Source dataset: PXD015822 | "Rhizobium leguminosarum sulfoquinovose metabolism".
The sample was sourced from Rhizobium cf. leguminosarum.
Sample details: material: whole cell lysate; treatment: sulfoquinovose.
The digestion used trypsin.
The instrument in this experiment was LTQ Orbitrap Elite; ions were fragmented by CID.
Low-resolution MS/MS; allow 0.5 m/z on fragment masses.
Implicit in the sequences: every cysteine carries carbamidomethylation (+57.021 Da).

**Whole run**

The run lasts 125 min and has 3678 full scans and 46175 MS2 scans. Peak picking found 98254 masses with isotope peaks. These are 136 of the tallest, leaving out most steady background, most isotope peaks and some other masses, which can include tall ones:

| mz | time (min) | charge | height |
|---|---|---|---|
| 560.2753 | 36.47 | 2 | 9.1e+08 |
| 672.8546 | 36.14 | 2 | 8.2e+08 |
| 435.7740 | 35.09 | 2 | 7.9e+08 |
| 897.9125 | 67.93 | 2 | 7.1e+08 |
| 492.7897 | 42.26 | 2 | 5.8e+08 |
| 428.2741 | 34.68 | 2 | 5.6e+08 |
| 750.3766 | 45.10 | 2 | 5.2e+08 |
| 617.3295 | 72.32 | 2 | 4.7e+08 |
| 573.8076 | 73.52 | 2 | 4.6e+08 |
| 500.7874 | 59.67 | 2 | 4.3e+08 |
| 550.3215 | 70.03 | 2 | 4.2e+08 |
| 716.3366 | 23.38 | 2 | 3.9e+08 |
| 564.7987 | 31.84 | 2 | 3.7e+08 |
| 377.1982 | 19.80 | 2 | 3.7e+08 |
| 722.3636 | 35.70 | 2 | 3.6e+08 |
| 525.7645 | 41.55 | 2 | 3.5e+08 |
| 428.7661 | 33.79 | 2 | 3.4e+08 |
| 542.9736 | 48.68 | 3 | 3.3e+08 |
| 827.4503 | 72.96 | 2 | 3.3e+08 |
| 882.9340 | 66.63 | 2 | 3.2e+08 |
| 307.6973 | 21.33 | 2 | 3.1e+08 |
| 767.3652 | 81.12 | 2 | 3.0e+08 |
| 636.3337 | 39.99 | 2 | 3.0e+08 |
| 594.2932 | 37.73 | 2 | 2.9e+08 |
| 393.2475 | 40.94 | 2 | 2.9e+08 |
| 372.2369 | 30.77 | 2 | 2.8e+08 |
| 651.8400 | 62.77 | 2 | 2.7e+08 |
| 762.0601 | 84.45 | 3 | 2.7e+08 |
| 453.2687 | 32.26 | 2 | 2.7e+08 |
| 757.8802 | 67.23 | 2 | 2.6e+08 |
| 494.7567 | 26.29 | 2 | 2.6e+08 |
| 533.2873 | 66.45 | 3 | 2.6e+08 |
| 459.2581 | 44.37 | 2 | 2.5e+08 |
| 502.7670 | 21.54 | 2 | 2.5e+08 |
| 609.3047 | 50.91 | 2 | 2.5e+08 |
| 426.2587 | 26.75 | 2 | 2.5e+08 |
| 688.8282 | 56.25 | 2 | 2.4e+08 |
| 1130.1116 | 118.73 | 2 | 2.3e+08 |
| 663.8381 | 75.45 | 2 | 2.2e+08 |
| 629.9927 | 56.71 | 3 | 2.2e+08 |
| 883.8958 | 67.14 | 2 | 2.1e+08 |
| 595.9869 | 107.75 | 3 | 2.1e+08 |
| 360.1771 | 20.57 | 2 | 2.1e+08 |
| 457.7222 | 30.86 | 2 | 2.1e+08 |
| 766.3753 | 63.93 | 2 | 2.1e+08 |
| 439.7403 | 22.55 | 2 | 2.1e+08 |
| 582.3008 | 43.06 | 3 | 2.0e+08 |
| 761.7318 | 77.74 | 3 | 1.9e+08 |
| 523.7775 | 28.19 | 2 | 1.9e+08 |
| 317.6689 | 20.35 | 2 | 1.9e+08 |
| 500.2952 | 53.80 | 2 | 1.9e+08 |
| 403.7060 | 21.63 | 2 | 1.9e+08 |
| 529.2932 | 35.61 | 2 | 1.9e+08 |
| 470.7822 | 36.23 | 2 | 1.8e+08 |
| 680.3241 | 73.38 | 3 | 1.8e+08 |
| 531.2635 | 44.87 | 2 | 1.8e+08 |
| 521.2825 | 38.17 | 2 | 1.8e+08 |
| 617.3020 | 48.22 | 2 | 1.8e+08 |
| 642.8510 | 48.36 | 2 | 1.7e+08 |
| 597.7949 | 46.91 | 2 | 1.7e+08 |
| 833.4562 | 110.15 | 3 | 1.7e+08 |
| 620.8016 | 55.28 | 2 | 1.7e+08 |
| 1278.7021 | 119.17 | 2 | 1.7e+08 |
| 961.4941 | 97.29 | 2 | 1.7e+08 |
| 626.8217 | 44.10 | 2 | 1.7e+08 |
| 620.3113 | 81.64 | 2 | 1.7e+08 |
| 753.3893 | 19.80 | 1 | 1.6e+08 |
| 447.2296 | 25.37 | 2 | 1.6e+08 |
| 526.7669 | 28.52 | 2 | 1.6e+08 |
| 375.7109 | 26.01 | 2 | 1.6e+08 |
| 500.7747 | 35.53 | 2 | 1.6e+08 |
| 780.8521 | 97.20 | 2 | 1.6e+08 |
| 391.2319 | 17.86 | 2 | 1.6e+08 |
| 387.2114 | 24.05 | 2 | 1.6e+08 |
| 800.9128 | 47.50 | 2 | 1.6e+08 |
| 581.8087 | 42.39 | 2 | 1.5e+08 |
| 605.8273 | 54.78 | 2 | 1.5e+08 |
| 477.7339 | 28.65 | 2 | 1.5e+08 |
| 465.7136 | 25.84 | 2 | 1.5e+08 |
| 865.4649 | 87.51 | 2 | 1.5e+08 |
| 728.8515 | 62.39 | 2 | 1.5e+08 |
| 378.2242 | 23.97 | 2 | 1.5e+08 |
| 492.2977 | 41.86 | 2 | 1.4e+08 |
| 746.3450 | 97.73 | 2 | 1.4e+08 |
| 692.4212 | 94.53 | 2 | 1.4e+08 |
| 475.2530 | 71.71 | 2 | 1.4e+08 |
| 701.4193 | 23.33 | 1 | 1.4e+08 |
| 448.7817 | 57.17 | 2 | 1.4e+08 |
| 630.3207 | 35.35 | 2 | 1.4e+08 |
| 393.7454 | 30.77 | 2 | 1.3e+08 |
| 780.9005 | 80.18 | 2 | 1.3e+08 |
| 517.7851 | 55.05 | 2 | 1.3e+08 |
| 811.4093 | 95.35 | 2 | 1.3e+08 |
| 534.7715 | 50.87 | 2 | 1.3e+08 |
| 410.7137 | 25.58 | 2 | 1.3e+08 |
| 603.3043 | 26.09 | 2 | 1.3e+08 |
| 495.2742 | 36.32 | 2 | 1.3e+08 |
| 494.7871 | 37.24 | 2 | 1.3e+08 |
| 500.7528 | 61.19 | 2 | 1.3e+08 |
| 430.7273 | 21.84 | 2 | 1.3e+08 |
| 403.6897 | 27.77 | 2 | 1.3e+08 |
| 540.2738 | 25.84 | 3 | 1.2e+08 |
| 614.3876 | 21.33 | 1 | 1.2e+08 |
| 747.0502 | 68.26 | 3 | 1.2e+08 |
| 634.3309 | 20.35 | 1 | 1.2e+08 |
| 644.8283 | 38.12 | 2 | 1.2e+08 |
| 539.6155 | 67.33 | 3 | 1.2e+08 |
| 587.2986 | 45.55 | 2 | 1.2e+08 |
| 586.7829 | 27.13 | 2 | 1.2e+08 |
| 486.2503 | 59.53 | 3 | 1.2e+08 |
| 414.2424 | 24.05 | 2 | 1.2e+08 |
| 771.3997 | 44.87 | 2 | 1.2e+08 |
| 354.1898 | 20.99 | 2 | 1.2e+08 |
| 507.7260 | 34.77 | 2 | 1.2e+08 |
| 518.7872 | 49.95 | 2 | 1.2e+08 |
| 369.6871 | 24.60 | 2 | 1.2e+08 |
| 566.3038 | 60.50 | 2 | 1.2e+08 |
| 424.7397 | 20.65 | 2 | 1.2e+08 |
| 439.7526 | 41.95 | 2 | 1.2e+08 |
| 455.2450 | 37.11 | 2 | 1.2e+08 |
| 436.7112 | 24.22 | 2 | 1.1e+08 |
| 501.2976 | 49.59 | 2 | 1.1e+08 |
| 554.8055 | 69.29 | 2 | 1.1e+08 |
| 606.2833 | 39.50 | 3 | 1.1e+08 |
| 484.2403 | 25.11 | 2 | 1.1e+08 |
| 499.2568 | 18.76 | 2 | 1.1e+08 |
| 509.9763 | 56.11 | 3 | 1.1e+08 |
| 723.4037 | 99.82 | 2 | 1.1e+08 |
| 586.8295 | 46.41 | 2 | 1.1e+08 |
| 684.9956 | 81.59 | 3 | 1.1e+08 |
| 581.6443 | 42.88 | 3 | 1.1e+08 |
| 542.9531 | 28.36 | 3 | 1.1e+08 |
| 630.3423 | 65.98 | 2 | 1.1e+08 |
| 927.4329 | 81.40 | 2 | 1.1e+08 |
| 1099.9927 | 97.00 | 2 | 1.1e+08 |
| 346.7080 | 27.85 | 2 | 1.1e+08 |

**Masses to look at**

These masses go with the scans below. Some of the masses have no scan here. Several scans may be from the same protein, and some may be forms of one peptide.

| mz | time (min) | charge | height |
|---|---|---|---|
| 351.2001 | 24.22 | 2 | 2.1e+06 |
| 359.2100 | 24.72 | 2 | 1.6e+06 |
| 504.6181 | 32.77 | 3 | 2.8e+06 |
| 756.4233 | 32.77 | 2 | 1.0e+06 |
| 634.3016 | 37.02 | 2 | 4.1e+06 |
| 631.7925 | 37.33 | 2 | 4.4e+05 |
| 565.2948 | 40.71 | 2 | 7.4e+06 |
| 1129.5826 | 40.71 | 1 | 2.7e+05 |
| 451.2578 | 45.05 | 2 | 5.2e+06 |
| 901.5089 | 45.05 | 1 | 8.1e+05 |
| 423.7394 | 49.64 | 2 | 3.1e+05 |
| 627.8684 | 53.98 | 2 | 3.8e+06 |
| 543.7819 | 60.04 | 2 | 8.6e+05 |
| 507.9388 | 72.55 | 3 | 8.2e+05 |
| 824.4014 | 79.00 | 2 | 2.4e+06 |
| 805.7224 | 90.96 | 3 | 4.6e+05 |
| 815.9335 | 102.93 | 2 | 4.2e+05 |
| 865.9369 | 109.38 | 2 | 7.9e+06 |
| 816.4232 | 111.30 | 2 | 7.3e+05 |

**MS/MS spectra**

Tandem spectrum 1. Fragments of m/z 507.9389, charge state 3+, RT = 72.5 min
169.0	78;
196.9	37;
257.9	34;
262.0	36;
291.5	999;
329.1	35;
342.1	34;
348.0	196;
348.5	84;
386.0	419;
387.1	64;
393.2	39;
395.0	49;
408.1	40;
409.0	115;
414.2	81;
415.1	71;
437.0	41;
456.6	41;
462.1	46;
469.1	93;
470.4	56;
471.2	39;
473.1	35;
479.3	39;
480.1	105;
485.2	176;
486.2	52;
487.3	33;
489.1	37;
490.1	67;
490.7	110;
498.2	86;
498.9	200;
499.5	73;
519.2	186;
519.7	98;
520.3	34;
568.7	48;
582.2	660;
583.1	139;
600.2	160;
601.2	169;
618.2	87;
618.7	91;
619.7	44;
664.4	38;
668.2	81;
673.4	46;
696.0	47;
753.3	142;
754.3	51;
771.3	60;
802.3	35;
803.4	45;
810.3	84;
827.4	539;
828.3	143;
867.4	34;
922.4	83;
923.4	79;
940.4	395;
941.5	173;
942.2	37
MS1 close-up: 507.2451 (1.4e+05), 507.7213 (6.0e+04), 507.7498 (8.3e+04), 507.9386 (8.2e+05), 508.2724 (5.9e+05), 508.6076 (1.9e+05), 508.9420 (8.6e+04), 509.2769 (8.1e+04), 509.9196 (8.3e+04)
Peak annotations: none
Peptide candidates: no confident match

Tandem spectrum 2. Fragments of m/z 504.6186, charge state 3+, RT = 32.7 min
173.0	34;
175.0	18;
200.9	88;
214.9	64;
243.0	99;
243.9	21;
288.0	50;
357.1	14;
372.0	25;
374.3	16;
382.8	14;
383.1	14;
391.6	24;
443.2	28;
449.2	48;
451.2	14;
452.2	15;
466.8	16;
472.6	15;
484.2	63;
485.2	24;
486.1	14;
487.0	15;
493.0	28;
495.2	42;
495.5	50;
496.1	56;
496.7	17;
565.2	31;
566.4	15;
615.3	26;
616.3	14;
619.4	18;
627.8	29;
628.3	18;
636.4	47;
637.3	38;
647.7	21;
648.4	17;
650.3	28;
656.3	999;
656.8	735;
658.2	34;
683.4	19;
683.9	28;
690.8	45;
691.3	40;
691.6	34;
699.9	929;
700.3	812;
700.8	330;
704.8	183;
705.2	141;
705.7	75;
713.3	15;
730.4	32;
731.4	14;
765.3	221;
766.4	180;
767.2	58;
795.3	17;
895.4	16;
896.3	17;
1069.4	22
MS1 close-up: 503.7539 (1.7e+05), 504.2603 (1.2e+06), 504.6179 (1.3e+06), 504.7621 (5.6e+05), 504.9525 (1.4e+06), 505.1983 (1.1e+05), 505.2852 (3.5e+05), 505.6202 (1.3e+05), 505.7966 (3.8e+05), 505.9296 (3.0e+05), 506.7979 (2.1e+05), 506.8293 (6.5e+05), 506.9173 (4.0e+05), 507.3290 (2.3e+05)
Peak annotations:
615.3 → y5
730.4 → y6
1069.4 → y9
627.8 → y11(2+)
656.3 → y12(2+)
699.9 → y13(2+)
200.9 → b2
443.2 → b5
449.2 → b9(2+)
484.2 → y4-18
636.4 → b7-17
765.3 → b8-17
731.4 → y6 M+1
Peptide candidates:
- ISGGKPLEDIQVQK [confident]
Source protein: Phosphoglucosamine mutase (glmM, A0A1S9GKL3, Rhizobium laguerreae)

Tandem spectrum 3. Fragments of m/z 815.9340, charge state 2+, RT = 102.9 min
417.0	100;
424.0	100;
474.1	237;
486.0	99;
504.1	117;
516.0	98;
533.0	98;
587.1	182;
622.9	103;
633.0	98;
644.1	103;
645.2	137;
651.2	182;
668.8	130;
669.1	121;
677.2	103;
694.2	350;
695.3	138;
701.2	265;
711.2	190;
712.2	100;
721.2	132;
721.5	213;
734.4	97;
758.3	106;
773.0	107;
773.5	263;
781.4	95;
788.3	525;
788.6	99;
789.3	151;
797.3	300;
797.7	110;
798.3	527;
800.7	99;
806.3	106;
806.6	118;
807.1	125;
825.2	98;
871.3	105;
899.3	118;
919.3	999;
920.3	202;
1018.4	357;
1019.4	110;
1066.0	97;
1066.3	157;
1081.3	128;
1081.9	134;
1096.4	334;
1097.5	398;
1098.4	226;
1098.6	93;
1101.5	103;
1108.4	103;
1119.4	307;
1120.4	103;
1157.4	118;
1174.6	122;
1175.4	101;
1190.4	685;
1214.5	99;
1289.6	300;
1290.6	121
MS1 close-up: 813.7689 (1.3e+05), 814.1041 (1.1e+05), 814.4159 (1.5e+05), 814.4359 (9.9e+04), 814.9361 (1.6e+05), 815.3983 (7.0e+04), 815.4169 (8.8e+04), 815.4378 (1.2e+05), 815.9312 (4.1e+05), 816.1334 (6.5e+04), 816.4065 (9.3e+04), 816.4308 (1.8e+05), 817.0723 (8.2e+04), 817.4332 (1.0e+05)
Peak annotations:
417.0 → y3
474.1 → y4
587.1 → y5
701.2 → y6
788.3 → y7
919.3 → y8
1018.4 → y9
1119.4 → y10
1190.4 → y11
1289.6 → y12
645.2 → y12(2+)
1157.4 → b12
1214.5 → b13
1101.5 → y10-18
424.0 → b5-17
694.2 → b8-18
806.6 → precursor-18(2+)
695.3 → b8-18 M+1
920.3 → y8 M+1
1019.4 → y9 M+1
1120.4 → y10 M+1
1290.6 → y12 M+1
Peptide candidates:
- GNGIVATVMSNLGLER [confident]
Source protein: Phosphoglucosamine mutase (glmM, A0A1S9GKL3, Rhizobium laguerreae)

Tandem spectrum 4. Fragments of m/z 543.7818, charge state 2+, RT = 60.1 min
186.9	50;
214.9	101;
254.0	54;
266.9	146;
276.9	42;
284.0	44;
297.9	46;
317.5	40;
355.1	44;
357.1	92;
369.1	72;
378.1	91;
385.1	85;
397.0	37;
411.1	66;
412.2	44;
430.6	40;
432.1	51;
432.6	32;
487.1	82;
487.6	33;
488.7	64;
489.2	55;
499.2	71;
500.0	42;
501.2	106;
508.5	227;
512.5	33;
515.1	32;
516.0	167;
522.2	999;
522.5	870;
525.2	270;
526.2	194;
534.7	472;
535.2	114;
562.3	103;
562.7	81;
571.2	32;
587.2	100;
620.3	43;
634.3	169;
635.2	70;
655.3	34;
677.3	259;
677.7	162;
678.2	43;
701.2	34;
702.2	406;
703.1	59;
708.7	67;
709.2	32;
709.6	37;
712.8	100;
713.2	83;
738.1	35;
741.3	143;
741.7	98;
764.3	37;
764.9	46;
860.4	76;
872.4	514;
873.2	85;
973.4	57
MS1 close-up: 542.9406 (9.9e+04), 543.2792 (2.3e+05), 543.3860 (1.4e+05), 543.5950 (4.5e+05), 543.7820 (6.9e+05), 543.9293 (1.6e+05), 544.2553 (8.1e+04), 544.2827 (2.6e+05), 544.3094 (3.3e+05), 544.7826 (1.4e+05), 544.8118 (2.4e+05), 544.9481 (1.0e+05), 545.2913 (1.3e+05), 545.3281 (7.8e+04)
Peak annotations:
297.9 → y3
369.1 → y4
516.0 → y5
587.2 → y6
702.2 → y7
872.4 → y9
973.4 → y10
487.1 → y10(2+)
214.9 → b2
385.1 → b4
571.2 → b6
860.4 → b9
254.0 → b3-18
357.1 → a4
534.7 → precursor-18(2+)
703.1 → y7 M+1
873.2 → y9 M+1
Peptide candidates:
- LTGIDAFAAHA [confident]
Source protein: Probable oxidoreductase (HLI17_09910, A0A7Y2R3D9, Rhizobium laguerreae)

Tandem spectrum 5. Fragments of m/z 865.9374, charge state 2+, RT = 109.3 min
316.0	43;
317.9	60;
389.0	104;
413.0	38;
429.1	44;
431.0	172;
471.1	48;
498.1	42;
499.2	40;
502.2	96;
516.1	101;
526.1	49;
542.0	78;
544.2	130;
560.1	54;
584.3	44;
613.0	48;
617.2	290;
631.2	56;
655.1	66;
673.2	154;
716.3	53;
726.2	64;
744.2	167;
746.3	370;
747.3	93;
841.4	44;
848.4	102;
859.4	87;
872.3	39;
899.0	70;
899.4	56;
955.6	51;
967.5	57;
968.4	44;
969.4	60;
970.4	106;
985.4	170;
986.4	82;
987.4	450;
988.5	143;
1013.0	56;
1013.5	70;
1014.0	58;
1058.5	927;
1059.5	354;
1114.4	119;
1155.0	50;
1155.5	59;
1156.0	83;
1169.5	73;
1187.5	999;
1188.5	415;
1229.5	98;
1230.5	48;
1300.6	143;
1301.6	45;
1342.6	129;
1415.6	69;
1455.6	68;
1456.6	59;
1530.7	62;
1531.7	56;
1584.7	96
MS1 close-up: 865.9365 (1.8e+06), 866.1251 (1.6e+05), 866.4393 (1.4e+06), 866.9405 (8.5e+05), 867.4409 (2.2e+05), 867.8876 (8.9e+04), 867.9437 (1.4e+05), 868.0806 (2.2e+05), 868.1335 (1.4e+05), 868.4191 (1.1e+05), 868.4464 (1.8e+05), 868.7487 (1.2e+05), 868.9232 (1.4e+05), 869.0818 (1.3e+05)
Peak annotations:
389.0 → y3
502.2 → y4
617.2 → y5
746.3 → y6
859.4 → y7
987.4 → y8
1058.5 → y9
1187.5 → y10
1300.6 → y11
1415.6 → y12
1530.7 → y13
316.0 → b3
431.0 → b4
544.2 → b5
673.2 → b6
744.2 → b7
872.3 → b8
985.4 → b9
1114.4 → b10
1229.5 → b11
1342.6 → b12
1455.6 → b13
1584.7 → b14
841.4 → y7-18
969.4 → y8-18
970.4 → y8-17
1169.5 → y10-18
413.0 → b4-18
526.1 → b5-18
655.1 → b6-18
726.2 → b7-18
967.5 → b9-18
516.1 → a5
716.3 → a7
747.3 → y6 M+1
986.4 → b9 M+1
988.5 → y8 M+1
1059.5 → y9 M+1
1188.5 → y10 M+1
1230.5 → b11 M+1
1301.6 → y11 M+1
1456.6 → b13 M+1
1531.7 → y13 M+1
Peptide candidates:
- LSDDIEAQIEDLLEK [confident]
Source protein: Phosphoglucosamine mutase (glmM, A0A1S9GKL3, Rhizobium laguerreae)

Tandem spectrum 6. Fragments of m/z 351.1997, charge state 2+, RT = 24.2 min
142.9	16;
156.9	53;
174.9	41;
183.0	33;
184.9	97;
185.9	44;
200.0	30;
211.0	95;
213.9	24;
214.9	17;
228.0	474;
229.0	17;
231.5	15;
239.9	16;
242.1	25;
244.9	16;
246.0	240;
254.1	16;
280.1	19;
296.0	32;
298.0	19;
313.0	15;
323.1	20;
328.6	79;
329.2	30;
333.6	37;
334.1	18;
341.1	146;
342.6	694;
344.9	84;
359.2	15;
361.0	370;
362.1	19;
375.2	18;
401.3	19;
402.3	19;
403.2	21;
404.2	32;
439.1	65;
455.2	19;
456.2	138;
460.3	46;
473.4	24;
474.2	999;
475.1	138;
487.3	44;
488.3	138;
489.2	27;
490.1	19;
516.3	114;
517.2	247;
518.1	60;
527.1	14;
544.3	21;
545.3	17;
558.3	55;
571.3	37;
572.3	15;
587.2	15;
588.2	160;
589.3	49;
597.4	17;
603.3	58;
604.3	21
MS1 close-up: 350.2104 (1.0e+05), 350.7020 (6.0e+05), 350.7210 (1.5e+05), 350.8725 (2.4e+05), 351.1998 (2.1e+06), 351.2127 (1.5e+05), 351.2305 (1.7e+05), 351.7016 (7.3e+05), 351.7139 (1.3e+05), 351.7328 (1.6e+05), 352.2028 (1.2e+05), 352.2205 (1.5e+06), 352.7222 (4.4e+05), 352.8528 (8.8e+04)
Peak annotations:
174.9 → y1
246.0 → y2
361.0 → y3
474.2 → y4
228.0 → b3
341.1 → b4
456.2 → b5
211.0 → b3-17
200.0 → a3
362.1 → y3 M+1
475.1 → y4 M+1
Peptide candidates:
- GGIIDAR [possible]
- ALGVDAR [possible]
- LAGVEGR [unlikely]
Different peptides fit this precursor.

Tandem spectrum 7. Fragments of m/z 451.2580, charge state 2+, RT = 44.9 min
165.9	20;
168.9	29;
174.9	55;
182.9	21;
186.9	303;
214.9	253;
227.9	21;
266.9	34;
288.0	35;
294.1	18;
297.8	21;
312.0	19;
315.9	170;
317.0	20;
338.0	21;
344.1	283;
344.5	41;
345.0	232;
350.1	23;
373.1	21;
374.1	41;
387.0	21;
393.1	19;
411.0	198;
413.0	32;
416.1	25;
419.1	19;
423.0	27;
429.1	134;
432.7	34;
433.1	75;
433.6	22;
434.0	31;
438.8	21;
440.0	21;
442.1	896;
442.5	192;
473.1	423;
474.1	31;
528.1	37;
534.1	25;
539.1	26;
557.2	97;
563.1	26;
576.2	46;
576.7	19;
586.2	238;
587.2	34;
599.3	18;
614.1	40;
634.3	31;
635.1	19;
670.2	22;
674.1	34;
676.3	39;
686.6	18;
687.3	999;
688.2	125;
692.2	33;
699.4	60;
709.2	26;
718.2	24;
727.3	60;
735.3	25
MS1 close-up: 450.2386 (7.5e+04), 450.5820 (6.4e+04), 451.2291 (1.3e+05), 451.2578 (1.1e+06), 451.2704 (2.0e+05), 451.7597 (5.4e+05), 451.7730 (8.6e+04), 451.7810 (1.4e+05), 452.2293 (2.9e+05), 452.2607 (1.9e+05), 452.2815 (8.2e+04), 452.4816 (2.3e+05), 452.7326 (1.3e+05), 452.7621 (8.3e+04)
Peak annotations:
174.9 → y1
345.0 → y3
473.1 → y4
586.2 → y5
687.3 → y6
344.1 → y6(2+)
214.9 → b2
315.9 → b3
429.1 → b4
557.2 → b5
614.1 → b6
727.3 → b7
670.2 → y6-17
411.0 → b4-18
539.1 → b5-18
709.2 → b7-18
186.9 → a2
442.1 → precursor-18(2+)
474.1 → y4 M+1
587.2 → y5 M+1
688.2 → y6 M+1
Peptide candidates:
- DVTLQGLR [confident]
Source protein: Phosphoglucosamine mutase (glmM, A0A1S9GKL3, Rhizobium laguerreae)

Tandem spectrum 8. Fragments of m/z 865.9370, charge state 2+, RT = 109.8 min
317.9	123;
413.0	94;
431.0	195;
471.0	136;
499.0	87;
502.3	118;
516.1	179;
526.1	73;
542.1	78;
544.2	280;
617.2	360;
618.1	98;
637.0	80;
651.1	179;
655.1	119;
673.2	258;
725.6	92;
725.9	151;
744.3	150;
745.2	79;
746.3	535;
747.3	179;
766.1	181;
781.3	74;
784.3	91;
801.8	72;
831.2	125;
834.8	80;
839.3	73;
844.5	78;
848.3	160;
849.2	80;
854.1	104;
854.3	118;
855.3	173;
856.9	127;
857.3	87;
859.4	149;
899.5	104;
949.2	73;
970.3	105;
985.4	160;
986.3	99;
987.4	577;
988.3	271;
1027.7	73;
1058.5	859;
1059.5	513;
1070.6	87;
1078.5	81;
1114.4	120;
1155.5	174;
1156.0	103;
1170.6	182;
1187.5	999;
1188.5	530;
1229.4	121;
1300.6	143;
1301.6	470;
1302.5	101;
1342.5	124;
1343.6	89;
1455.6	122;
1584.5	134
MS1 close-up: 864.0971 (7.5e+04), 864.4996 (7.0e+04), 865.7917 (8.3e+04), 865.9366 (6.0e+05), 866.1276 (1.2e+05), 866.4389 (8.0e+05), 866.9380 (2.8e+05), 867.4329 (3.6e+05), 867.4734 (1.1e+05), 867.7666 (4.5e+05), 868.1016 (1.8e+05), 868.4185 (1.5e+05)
The same precursor as scan 5. The peaks in common include that scan's y4, y5, y6, y7, y8, y9, y10 and y11.
Peak annotations:
502.3 → y4
617.2 → y5
746.3 → y6
859.4 → y7
987.4 → y8
1058.5 → y9
1187.5 → y10
1300.6 → y11
431.0 → b4
544.2 → b5
673.2 → b6
744.3 → b7
985.4 → b9
1114.4 → b10
1229.4 → b11
1342.5 → b12
1455.6 → b13
1584.5 → b14
413.0 → b4-18
526.1 → b5-18
655.1 → b6-18
854.3 → b8-18
855.3 → b8-17
516.1 → a5
856.9 → precursor-18(2+)
618.1 → y5 M+1
745.2 → b7 M+1
747.3 → y6 M+1
986.3 → b9 M+1
988.3 → y8 M+1
1059.5 → y9 M+1
1188.5 → y10 M+1
1343.6 → b12 M+1
Peptide candidates:
- LSDDIEAQIEDLLEK [confident]
Source protein: Phosphoglucosamine mutase (glmM, A0A1S9GKL3, Rhizobium laguerreae)

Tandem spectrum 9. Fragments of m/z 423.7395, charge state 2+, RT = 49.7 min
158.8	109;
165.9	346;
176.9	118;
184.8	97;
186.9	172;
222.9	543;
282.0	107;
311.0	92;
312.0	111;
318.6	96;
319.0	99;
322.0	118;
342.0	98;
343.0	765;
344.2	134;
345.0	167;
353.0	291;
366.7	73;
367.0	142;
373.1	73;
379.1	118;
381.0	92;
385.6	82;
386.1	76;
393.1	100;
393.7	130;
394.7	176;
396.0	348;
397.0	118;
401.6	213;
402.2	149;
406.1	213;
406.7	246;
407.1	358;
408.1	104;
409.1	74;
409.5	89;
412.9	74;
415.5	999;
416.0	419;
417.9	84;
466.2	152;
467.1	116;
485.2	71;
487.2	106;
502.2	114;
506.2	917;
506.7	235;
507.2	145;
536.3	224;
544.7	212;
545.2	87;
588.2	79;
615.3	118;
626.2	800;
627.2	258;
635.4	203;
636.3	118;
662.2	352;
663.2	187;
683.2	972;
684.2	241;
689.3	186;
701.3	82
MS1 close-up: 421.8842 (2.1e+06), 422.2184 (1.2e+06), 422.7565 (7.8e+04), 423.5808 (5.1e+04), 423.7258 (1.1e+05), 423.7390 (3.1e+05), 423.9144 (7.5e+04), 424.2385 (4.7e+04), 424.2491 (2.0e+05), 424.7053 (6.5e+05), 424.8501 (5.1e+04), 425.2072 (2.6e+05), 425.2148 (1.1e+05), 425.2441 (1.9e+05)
Peak annotations: none
Peptide candidates: none found

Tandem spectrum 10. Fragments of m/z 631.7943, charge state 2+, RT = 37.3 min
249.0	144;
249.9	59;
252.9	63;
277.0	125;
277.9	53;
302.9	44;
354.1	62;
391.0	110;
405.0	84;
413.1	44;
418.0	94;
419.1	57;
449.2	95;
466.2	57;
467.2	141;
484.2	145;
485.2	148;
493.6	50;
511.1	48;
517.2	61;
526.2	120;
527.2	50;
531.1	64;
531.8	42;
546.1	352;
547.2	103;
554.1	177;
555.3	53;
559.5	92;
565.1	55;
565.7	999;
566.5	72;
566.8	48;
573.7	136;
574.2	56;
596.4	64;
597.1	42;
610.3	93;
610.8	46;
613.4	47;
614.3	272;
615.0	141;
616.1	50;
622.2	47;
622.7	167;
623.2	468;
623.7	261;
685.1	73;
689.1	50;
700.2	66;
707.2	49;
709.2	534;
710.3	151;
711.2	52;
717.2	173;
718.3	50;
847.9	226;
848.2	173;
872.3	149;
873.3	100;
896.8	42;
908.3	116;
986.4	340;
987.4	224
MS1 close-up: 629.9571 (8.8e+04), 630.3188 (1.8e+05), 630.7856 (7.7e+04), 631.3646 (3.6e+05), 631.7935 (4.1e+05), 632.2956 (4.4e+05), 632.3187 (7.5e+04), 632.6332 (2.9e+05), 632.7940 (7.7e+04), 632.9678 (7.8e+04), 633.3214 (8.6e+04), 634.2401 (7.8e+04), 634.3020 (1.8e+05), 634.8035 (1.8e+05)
Peak annotations:
302.9 → y3
418.0 → y4
546.1 → y6
709.2 → y7
872.3 → y8
986.4 → y9
493.6 → y9(2+)
277.0 → b2
391.0 → b3
554.1 → b4
717.2 → b5
700.2 → b5-17
249.0 → a2
526.2 → a4
622.7 → precursor-18(2+)
547.2 → y6 M+1
710.3 → y7 M+1
718.3 → b5 M+1
873.3 → y8 M+1
987.4 → y9 M+1
Peptide candidates:
- YLNYYGADAGR [confident]
Source protein: L-ornithine N(alpha)-acyltransferase (A4U53_11035, A0A179BZK7, Rhizobium leguminosarum)

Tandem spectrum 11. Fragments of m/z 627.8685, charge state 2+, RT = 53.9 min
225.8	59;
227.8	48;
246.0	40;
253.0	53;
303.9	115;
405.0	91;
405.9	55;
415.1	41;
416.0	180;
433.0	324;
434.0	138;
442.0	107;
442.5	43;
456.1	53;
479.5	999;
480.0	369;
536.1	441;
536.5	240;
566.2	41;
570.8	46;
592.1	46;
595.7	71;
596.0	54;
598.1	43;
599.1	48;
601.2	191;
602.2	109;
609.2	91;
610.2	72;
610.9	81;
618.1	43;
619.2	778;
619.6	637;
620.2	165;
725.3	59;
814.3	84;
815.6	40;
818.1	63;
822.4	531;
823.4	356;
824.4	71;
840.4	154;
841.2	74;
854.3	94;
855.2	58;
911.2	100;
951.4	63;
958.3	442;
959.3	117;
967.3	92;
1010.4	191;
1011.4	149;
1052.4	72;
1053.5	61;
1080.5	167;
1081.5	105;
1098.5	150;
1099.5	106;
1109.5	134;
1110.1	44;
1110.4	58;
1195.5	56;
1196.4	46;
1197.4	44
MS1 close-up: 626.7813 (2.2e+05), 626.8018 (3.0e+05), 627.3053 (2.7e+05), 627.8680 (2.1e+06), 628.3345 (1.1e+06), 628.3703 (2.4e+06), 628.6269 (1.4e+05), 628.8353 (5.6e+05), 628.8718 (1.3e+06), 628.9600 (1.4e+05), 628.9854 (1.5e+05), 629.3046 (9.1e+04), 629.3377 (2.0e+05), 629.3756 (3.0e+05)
Peak annotations:
725.3 → y6
822.4 → y7
951.4 → y8
1098.5 → y9
303.9 → b2
433.0 → b3
854.3 → b7
967.3 → b8
1080.5 → b9
609.2 → y5-17
415.1 → b3-18
416.0 → b3-17
405.0 → a3
601.2 → a5
619.2 → precursor-18(2+)
619.6 → precursor-17(2+)
823.4 → y7 M+1
855.2 → b7 M+1
1099.5 → y9 M+1
Peptide candidates:
- RFEPVPQLLR [confident]
Source protein: Phosphoglucosamine mutase (glmM, A0A1S9GKL3, Rhizobium laguerreae)

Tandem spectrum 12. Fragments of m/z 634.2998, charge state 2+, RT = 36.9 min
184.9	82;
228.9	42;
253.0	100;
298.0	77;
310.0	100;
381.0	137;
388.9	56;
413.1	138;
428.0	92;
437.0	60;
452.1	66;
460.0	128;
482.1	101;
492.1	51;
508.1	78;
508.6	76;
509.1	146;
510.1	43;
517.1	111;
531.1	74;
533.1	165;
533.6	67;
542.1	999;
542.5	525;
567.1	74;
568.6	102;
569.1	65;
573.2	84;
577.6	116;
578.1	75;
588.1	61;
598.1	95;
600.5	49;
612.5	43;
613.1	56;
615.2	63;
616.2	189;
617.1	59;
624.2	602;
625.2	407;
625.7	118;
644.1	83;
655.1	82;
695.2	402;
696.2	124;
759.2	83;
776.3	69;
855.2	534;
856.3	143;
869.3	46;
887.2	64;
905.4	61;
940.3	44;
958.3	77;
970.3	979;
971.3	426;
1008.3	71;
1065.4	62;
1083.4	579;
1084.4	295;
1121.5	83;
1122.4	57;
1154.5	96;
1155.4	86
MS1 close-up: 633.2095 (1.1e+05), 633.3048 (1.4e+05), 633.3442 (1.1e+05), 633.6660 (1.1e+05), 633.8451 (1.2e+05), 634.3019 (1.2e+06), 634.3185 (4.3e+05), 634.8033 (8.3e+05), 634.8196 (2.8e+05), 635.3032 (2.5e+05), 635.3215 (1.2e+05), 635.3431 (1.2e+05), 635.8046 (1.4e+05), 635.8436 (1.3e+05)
Peak annotations:
310.0 → y2
381.0 → y3
452.1 → y4
509.1 → y5
624.2 → y6
695.2 → y7
855.2 → y8
428.0 → y8(2+)
970.3 → y9
1083.4 → y10
542.1 → y10(2+)
1154.5 → y11
577.6 → y11(2+)
184.9 → b2
298.0 → b3
413.1 → b4
573.2 → b5
644.1 → b6
759.2 → b7
887.2 → b9
958.3 → b10
1121.5 → b11
492.1 → y5-17
1065.4 → y10-18
533.1 → y10-18(2+)
568.6 → y11-18(2+)
869.3 → b9-18
940.3 → b10-18
616.2 → a6
510.1 → y5 M+1
696.2 → y7 M+1
856.3 → y8 M+1
971.3 → y9 M+1
1084.4 → y10 M+1
1122.4 → b11 M+1
1155.4 → y11 M+1
Peptide candidates:
- IAIDCAN[Deamidated]GAAYK [confident]
Source protein: Phosphoglucosamine mutase (glmM, A0A1S9GKL3, Rhizobium laguerreae)

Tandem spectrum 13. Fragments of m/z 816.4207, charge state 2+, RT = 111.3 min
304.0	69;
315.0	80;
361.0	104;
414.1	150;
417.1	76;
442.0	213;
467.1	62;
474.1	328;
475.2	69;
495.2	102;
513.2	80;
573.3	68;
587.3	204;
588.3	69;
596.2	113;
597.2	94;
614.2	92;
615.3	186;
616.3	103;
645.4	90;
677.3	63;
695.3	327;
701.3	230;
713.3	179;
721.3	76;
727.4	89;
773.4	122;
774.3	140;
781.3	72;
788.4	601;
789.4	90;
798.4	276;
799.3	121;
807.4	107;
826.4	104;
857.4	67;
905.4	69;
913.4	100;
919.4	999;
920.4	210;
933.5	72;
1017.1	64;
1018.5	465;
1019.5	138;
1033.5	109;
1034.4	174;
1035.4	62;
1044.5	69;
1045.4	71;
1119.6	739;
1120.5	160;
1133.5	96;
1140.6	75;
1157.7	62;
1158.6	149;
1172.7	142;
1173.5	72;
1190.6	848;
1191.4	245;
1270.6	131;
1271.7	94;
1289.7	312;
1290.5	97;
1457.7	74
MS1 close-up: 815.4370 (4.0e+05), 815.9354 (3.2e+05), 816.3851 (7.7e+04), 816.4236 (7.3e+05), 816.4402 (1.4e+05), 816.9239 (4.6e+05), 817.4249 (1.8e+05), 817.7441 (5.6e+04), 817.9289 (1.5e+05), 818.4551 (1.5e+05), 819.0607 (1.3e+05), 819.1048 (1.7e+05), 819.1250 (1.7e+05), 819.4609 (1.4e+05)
Relative to scan 3, the neutral mass is about 0.97 Da heavier. The peaks in common include scan 3's y6, y7, y8, y9, y10, y11, y12 and y12(2+).
Peak annotations:
304.0 → y2
417.1 → y3
474.1 → y4
587.3 → y5
701.3 → y6
788.4 → y7
919.4 → y8
1018.5 → y9
1119.6 → y10
1190.6 → y11
1289.7 → y12
645.4 → y12(2+)
442.0 → b5
513.2 → b6
614.2 → b7
713.3 → b8
1045.4 → b11
1158.6 → b12
1457.7 → b15
721.3 → y14-18(2+)
495.2 → b6-18
596.2 → b7-18
695.3 → b8-18
826.4 → b9-18
913.4 → b10-18
1140.6 → b12-18
414.1 → a5
807.4 → precursor-18(2+)
475.2 → y4 M+1
588.3 → y5 M+1
789.4 → y7 M+1
920.4 → y8 M+1
1019.5 → y9 M+1
1120.5 → y10 M+1
1191.4 → y11 M+1
1290.5 → y12 M+1
Peptide candidates:
- GN[Deamidated]GIVATVMSNLGLER [probable]
Source protein: Phosphoglucosamine mutase (glmM, A0A1S9GKL3, Rhizobium laguerreae)

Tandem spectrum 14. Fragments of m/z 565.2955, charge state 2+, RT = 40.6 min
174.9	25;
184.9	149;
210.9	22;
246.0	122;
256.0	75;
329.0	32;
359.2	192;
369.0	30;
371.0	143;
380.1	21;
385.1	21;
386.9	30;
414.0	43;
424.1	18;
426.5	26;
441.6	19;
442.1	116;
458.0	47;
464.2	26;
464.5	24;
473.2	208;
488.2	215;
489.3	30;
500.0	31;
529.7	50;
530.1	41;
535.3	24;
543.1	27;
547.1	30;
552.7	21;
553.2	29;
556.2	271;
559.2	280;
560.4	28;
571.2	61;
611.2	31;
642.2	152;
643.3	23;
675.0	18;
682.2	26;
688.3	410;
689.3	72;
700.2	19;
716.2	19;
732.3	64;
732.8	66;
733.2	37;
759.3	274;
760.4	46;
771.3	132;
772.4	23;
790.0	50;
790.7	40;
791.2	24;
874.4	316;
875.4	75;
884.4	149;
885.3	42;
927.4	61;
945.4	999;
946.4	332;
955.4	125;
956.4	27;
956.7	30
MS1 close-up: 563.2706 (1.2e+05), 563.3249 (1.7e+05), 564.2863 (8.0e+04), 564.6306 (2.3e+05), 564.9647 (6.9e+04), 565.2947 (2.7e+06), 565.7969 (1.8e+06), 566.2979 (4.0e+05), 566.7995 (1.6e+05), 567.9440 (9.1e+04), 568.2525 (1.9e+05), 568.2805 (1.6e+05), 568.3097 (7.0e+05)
Peak annotations:
174.9 → y1
246.0 → y2
359.2 → y3
488.2 → y4
559.2 → y5
688.3 → y6
759.3 → y7
380.1 → y7(2+)
874.4 → y8
945.4 → y9
473.2 → y9(2+)
529.7 → y10(2+)
184.9 → b2
256.0 → b3
371.0 → b4
442.1 → b5
571.2 → b6
642.2 → b7
771.3 → b8
884.4 → b9
955.4 → b10
424.1 → b5-18
553.2 → b6-18
556.2 → precursor-18(2+)
489.3 → y4 M+1
560.4 → y5 M+1
643.3 → b7 M+1
689.3 → y6 M+1
760.4 → y7 M+1
772.4 → b8 M+1
875.4 → y8 M+1
885.3 → b9 M+1
946.4 → y9 M+1
956.4 → b10 M+1
Peptide candidates:
- AIADAEAELAR [confident]
Source protein: Phosphoglucosamine mutase (glmM, A0A1S9GKL3, Rhizobium laguerreae)

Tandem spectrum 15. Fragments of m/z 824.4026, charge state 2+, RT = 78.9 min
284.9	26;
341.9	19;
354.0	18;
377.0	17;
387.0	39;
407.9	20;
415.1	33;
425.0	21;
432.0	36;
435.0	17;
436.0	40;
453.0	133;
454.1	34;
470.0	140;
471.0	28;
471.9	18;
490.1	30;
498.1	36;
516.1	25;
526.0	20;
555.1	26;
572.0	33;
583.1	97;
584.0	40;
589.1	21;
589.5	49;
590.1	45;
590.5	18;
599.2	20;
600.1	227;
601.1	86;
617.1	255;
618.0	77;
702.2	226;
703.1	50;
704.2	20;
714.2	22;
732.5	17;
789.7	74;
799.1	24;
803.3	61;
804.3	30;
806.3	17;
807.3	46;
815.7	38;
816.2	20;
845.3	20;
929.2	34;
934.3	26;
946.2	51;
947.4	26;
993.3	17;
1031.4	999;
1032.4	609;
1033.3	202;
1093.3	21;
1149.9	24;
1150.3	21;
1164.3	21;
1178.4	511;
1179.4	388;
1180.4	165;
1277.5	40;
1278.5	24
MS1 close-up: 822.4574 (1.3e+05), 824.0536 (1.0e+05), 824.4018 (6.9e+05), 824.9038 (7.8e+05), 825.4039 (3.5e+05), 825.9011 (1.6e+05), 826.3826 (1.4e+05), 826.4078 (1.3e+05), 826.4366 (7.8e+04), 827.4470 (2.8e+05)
Peak annotations:
377.0 → y3
490.1 → y4
702.2 → y6
803.3 → y7
934.3 → y8
1031.4 → y9
516.1 → y9(2+)
1178.4 → y10
1277.5 → y11
470.0 → b5
617.1 → b6
714.2 → b7
845.3 → b8
946.2 → b9
354.0 → b4-17
453.0 → b5-17
599.2 → b6-18
600.1 → b6-17
929.2 → b9-17
589.1 → a6
454.1 → b5-17 M+1
471.0 → b5 M+1
601.1 → b6-17 M+1
618.0 → b6 M+1
703.1 → y6 M+1
804.3 → y7 M+1
947.4 → b9 M+1
1032.4 → y9 M+1
1179.4 → y10 M+1
1278.5 → y11 M+1
Peptide candidates:
- GQANVFPMTPDLAMR [confident]
Source protein: Phosphoglucosamine mutase (glmM, A0A1S9GKL3, Rhizobium laguerreae)

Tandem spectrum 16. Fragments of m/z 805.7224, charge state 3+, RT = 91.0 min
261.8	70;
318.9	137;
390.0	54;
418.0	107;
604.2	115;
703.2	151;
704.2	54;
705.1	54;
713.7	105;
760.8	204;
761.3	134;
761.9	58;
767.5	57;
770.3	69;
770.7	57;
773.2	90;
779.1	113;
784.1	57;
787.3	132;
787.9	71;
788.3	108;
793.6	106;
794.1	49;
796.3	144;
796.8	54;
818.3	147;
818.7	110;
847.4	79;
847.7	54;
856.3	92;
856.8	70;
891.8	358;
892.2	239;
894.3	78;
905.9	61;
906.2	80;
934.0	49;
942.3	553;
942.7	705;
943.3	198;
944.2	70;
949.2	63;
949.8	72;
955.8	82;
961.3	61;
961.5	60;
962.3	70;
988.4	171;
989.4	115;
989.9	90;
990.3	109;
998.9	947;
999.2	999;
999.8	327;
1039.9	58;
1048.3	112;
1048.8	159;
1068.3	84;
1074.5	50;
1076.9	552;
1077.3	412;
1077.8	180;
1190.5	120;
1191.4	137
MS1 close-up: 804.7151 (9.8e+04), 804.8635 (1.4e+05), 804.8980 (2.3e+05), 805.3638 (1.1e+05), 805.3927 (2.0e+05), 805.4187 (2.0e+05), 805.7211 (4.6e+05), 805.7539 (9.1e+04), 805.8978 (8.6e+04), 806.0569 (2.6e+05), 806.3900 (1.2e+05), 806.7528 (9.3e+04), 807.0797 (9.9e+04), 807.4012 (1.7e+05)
Peak annotations: none
Peptide candidates: none found

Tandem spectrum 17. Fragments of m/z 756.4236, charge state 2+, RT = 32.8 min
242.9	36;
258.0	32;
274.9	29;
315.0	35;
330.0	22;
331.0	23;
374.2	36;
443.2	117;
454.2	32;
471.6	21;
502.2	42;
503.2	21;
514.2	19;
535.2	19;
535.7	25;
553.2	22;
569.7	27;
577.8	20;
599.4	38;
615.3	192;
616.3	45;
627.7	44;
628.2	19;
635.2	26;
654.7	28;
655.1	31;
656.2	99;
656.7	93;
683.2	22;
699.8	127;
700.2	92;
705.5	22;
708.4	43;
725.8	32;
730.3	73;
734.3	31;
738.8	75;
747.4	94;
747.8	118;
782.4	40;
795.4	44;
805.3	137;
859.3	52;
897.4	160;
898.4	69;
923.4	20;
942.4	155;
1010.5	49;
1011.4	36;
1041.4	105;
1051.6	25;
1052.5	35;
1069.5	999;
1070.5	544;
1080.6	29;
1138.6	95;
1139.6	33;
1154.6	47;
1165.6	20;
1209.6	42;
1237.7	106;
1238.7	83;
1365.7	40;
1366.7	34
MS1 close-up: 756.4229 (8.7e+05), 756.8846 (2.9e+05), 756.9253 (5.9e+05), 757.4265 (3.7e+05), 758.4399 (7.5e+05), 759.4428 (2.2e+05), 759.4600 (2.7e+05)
Same neutral mass as scan 2, in a different charge state and at about the same time. Recurring here: scan 2's b5, y5, y6, y9, y12(2+) and y13(2+).
Peak annotations:
374.2 → y3
502.2 → y4
615.3 → y5
730.3 → y6
859.3 → y7
1069.5 → y9
599.4 → y10(2+)
656.2 → y12(2+)
699.8 → y13(2+)
315.0 → b4
443.2 → b5
782.4 → b8
897.4 → b9
1010.5 → b10
1138.6 → b11
1237.7 → b12
1365.7 → b13
1051.6 → y9-18
1052.5 → y9-17
1209.6 → a12
747.4 → precursor-18(2+)
616.3 → y5 M+1
898.4 → b9 M+1
1011.4 → b10 M+1
1070.5 → y9 M+1
1139.6 → b11 M+1
1238.7 → b12 M+1
1366.7 → b13 M+1
Peptide candidates:
- ISGGKPLEDIQVQK [confident]
Source protein: Phosphoglucosamine mutase (glmM, A0A1S9GKL3, Rhizobium laguerreae)

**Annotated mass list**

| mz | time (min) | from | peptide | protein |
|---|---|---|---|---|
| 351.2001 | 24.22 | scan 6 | GGIIDAR (only a guess) | - |
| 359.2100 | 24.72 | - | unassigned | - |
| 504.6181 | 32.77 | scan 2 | ISGGKPLEDIQVQK | glmM |
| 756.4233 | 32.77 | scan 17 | ISGGKPLEDIQVQK | glmM |
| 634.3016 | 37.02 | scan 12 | IAIDCAN[Deamidated]GAAYK | glmM |
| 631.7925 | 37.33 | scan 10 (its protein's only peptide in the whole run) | YLNYYGADAGR | L-ornithine N(alpha)-acyltransferase (A0A179BZK7) (rests on one peptide) |
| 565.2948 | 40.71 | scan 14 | AIADAEAELAR | glmM |
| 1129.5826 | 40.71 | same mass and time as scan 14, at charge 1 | AIADAEAELAR | glmM |
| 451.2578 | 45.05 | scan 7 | DVTLQGLR | glmM |
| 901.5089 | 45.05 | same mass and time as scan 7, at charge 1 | DVTLQGLR | glmM |
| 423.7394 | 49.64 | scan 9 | unassigned | - |
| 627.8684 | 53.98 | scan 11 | RFEPVPQLLR | glmM |
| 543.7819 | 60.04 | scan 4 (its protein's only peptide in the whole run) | LTGIDAFAAHA | Probable oxidoreductase (A0A7Y2R3D9) (rests on one peptide) |
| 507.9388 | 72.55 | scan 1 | unassigned | - |
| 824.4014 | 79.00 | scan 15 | GQANVFPMTPDLAMR | glmM |
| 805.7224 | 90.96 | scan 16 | unassigned | - |
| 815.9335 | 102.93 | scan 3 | GNGIVATVMSNLGLER | glmM |
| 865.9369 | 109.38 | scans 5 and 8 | LSDDIEAQIEDLLEK | glmM |
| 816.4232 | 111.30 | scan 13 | GN[Deamidated]GIVATVMSNLGLER | glmM |

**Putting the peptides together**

- Scans 2, 3, 5, 7, 8, 11, 12, 13, 14, 15 and 17: 8 peptides of Phosphoglucosamine mutase (glmM, A0A1S9GKL3, Rhizobium laguerreae). These scans cover residues 13-27, 121-135, 171-190, 280-295, 368-377 and 381-405 of its 450 residues.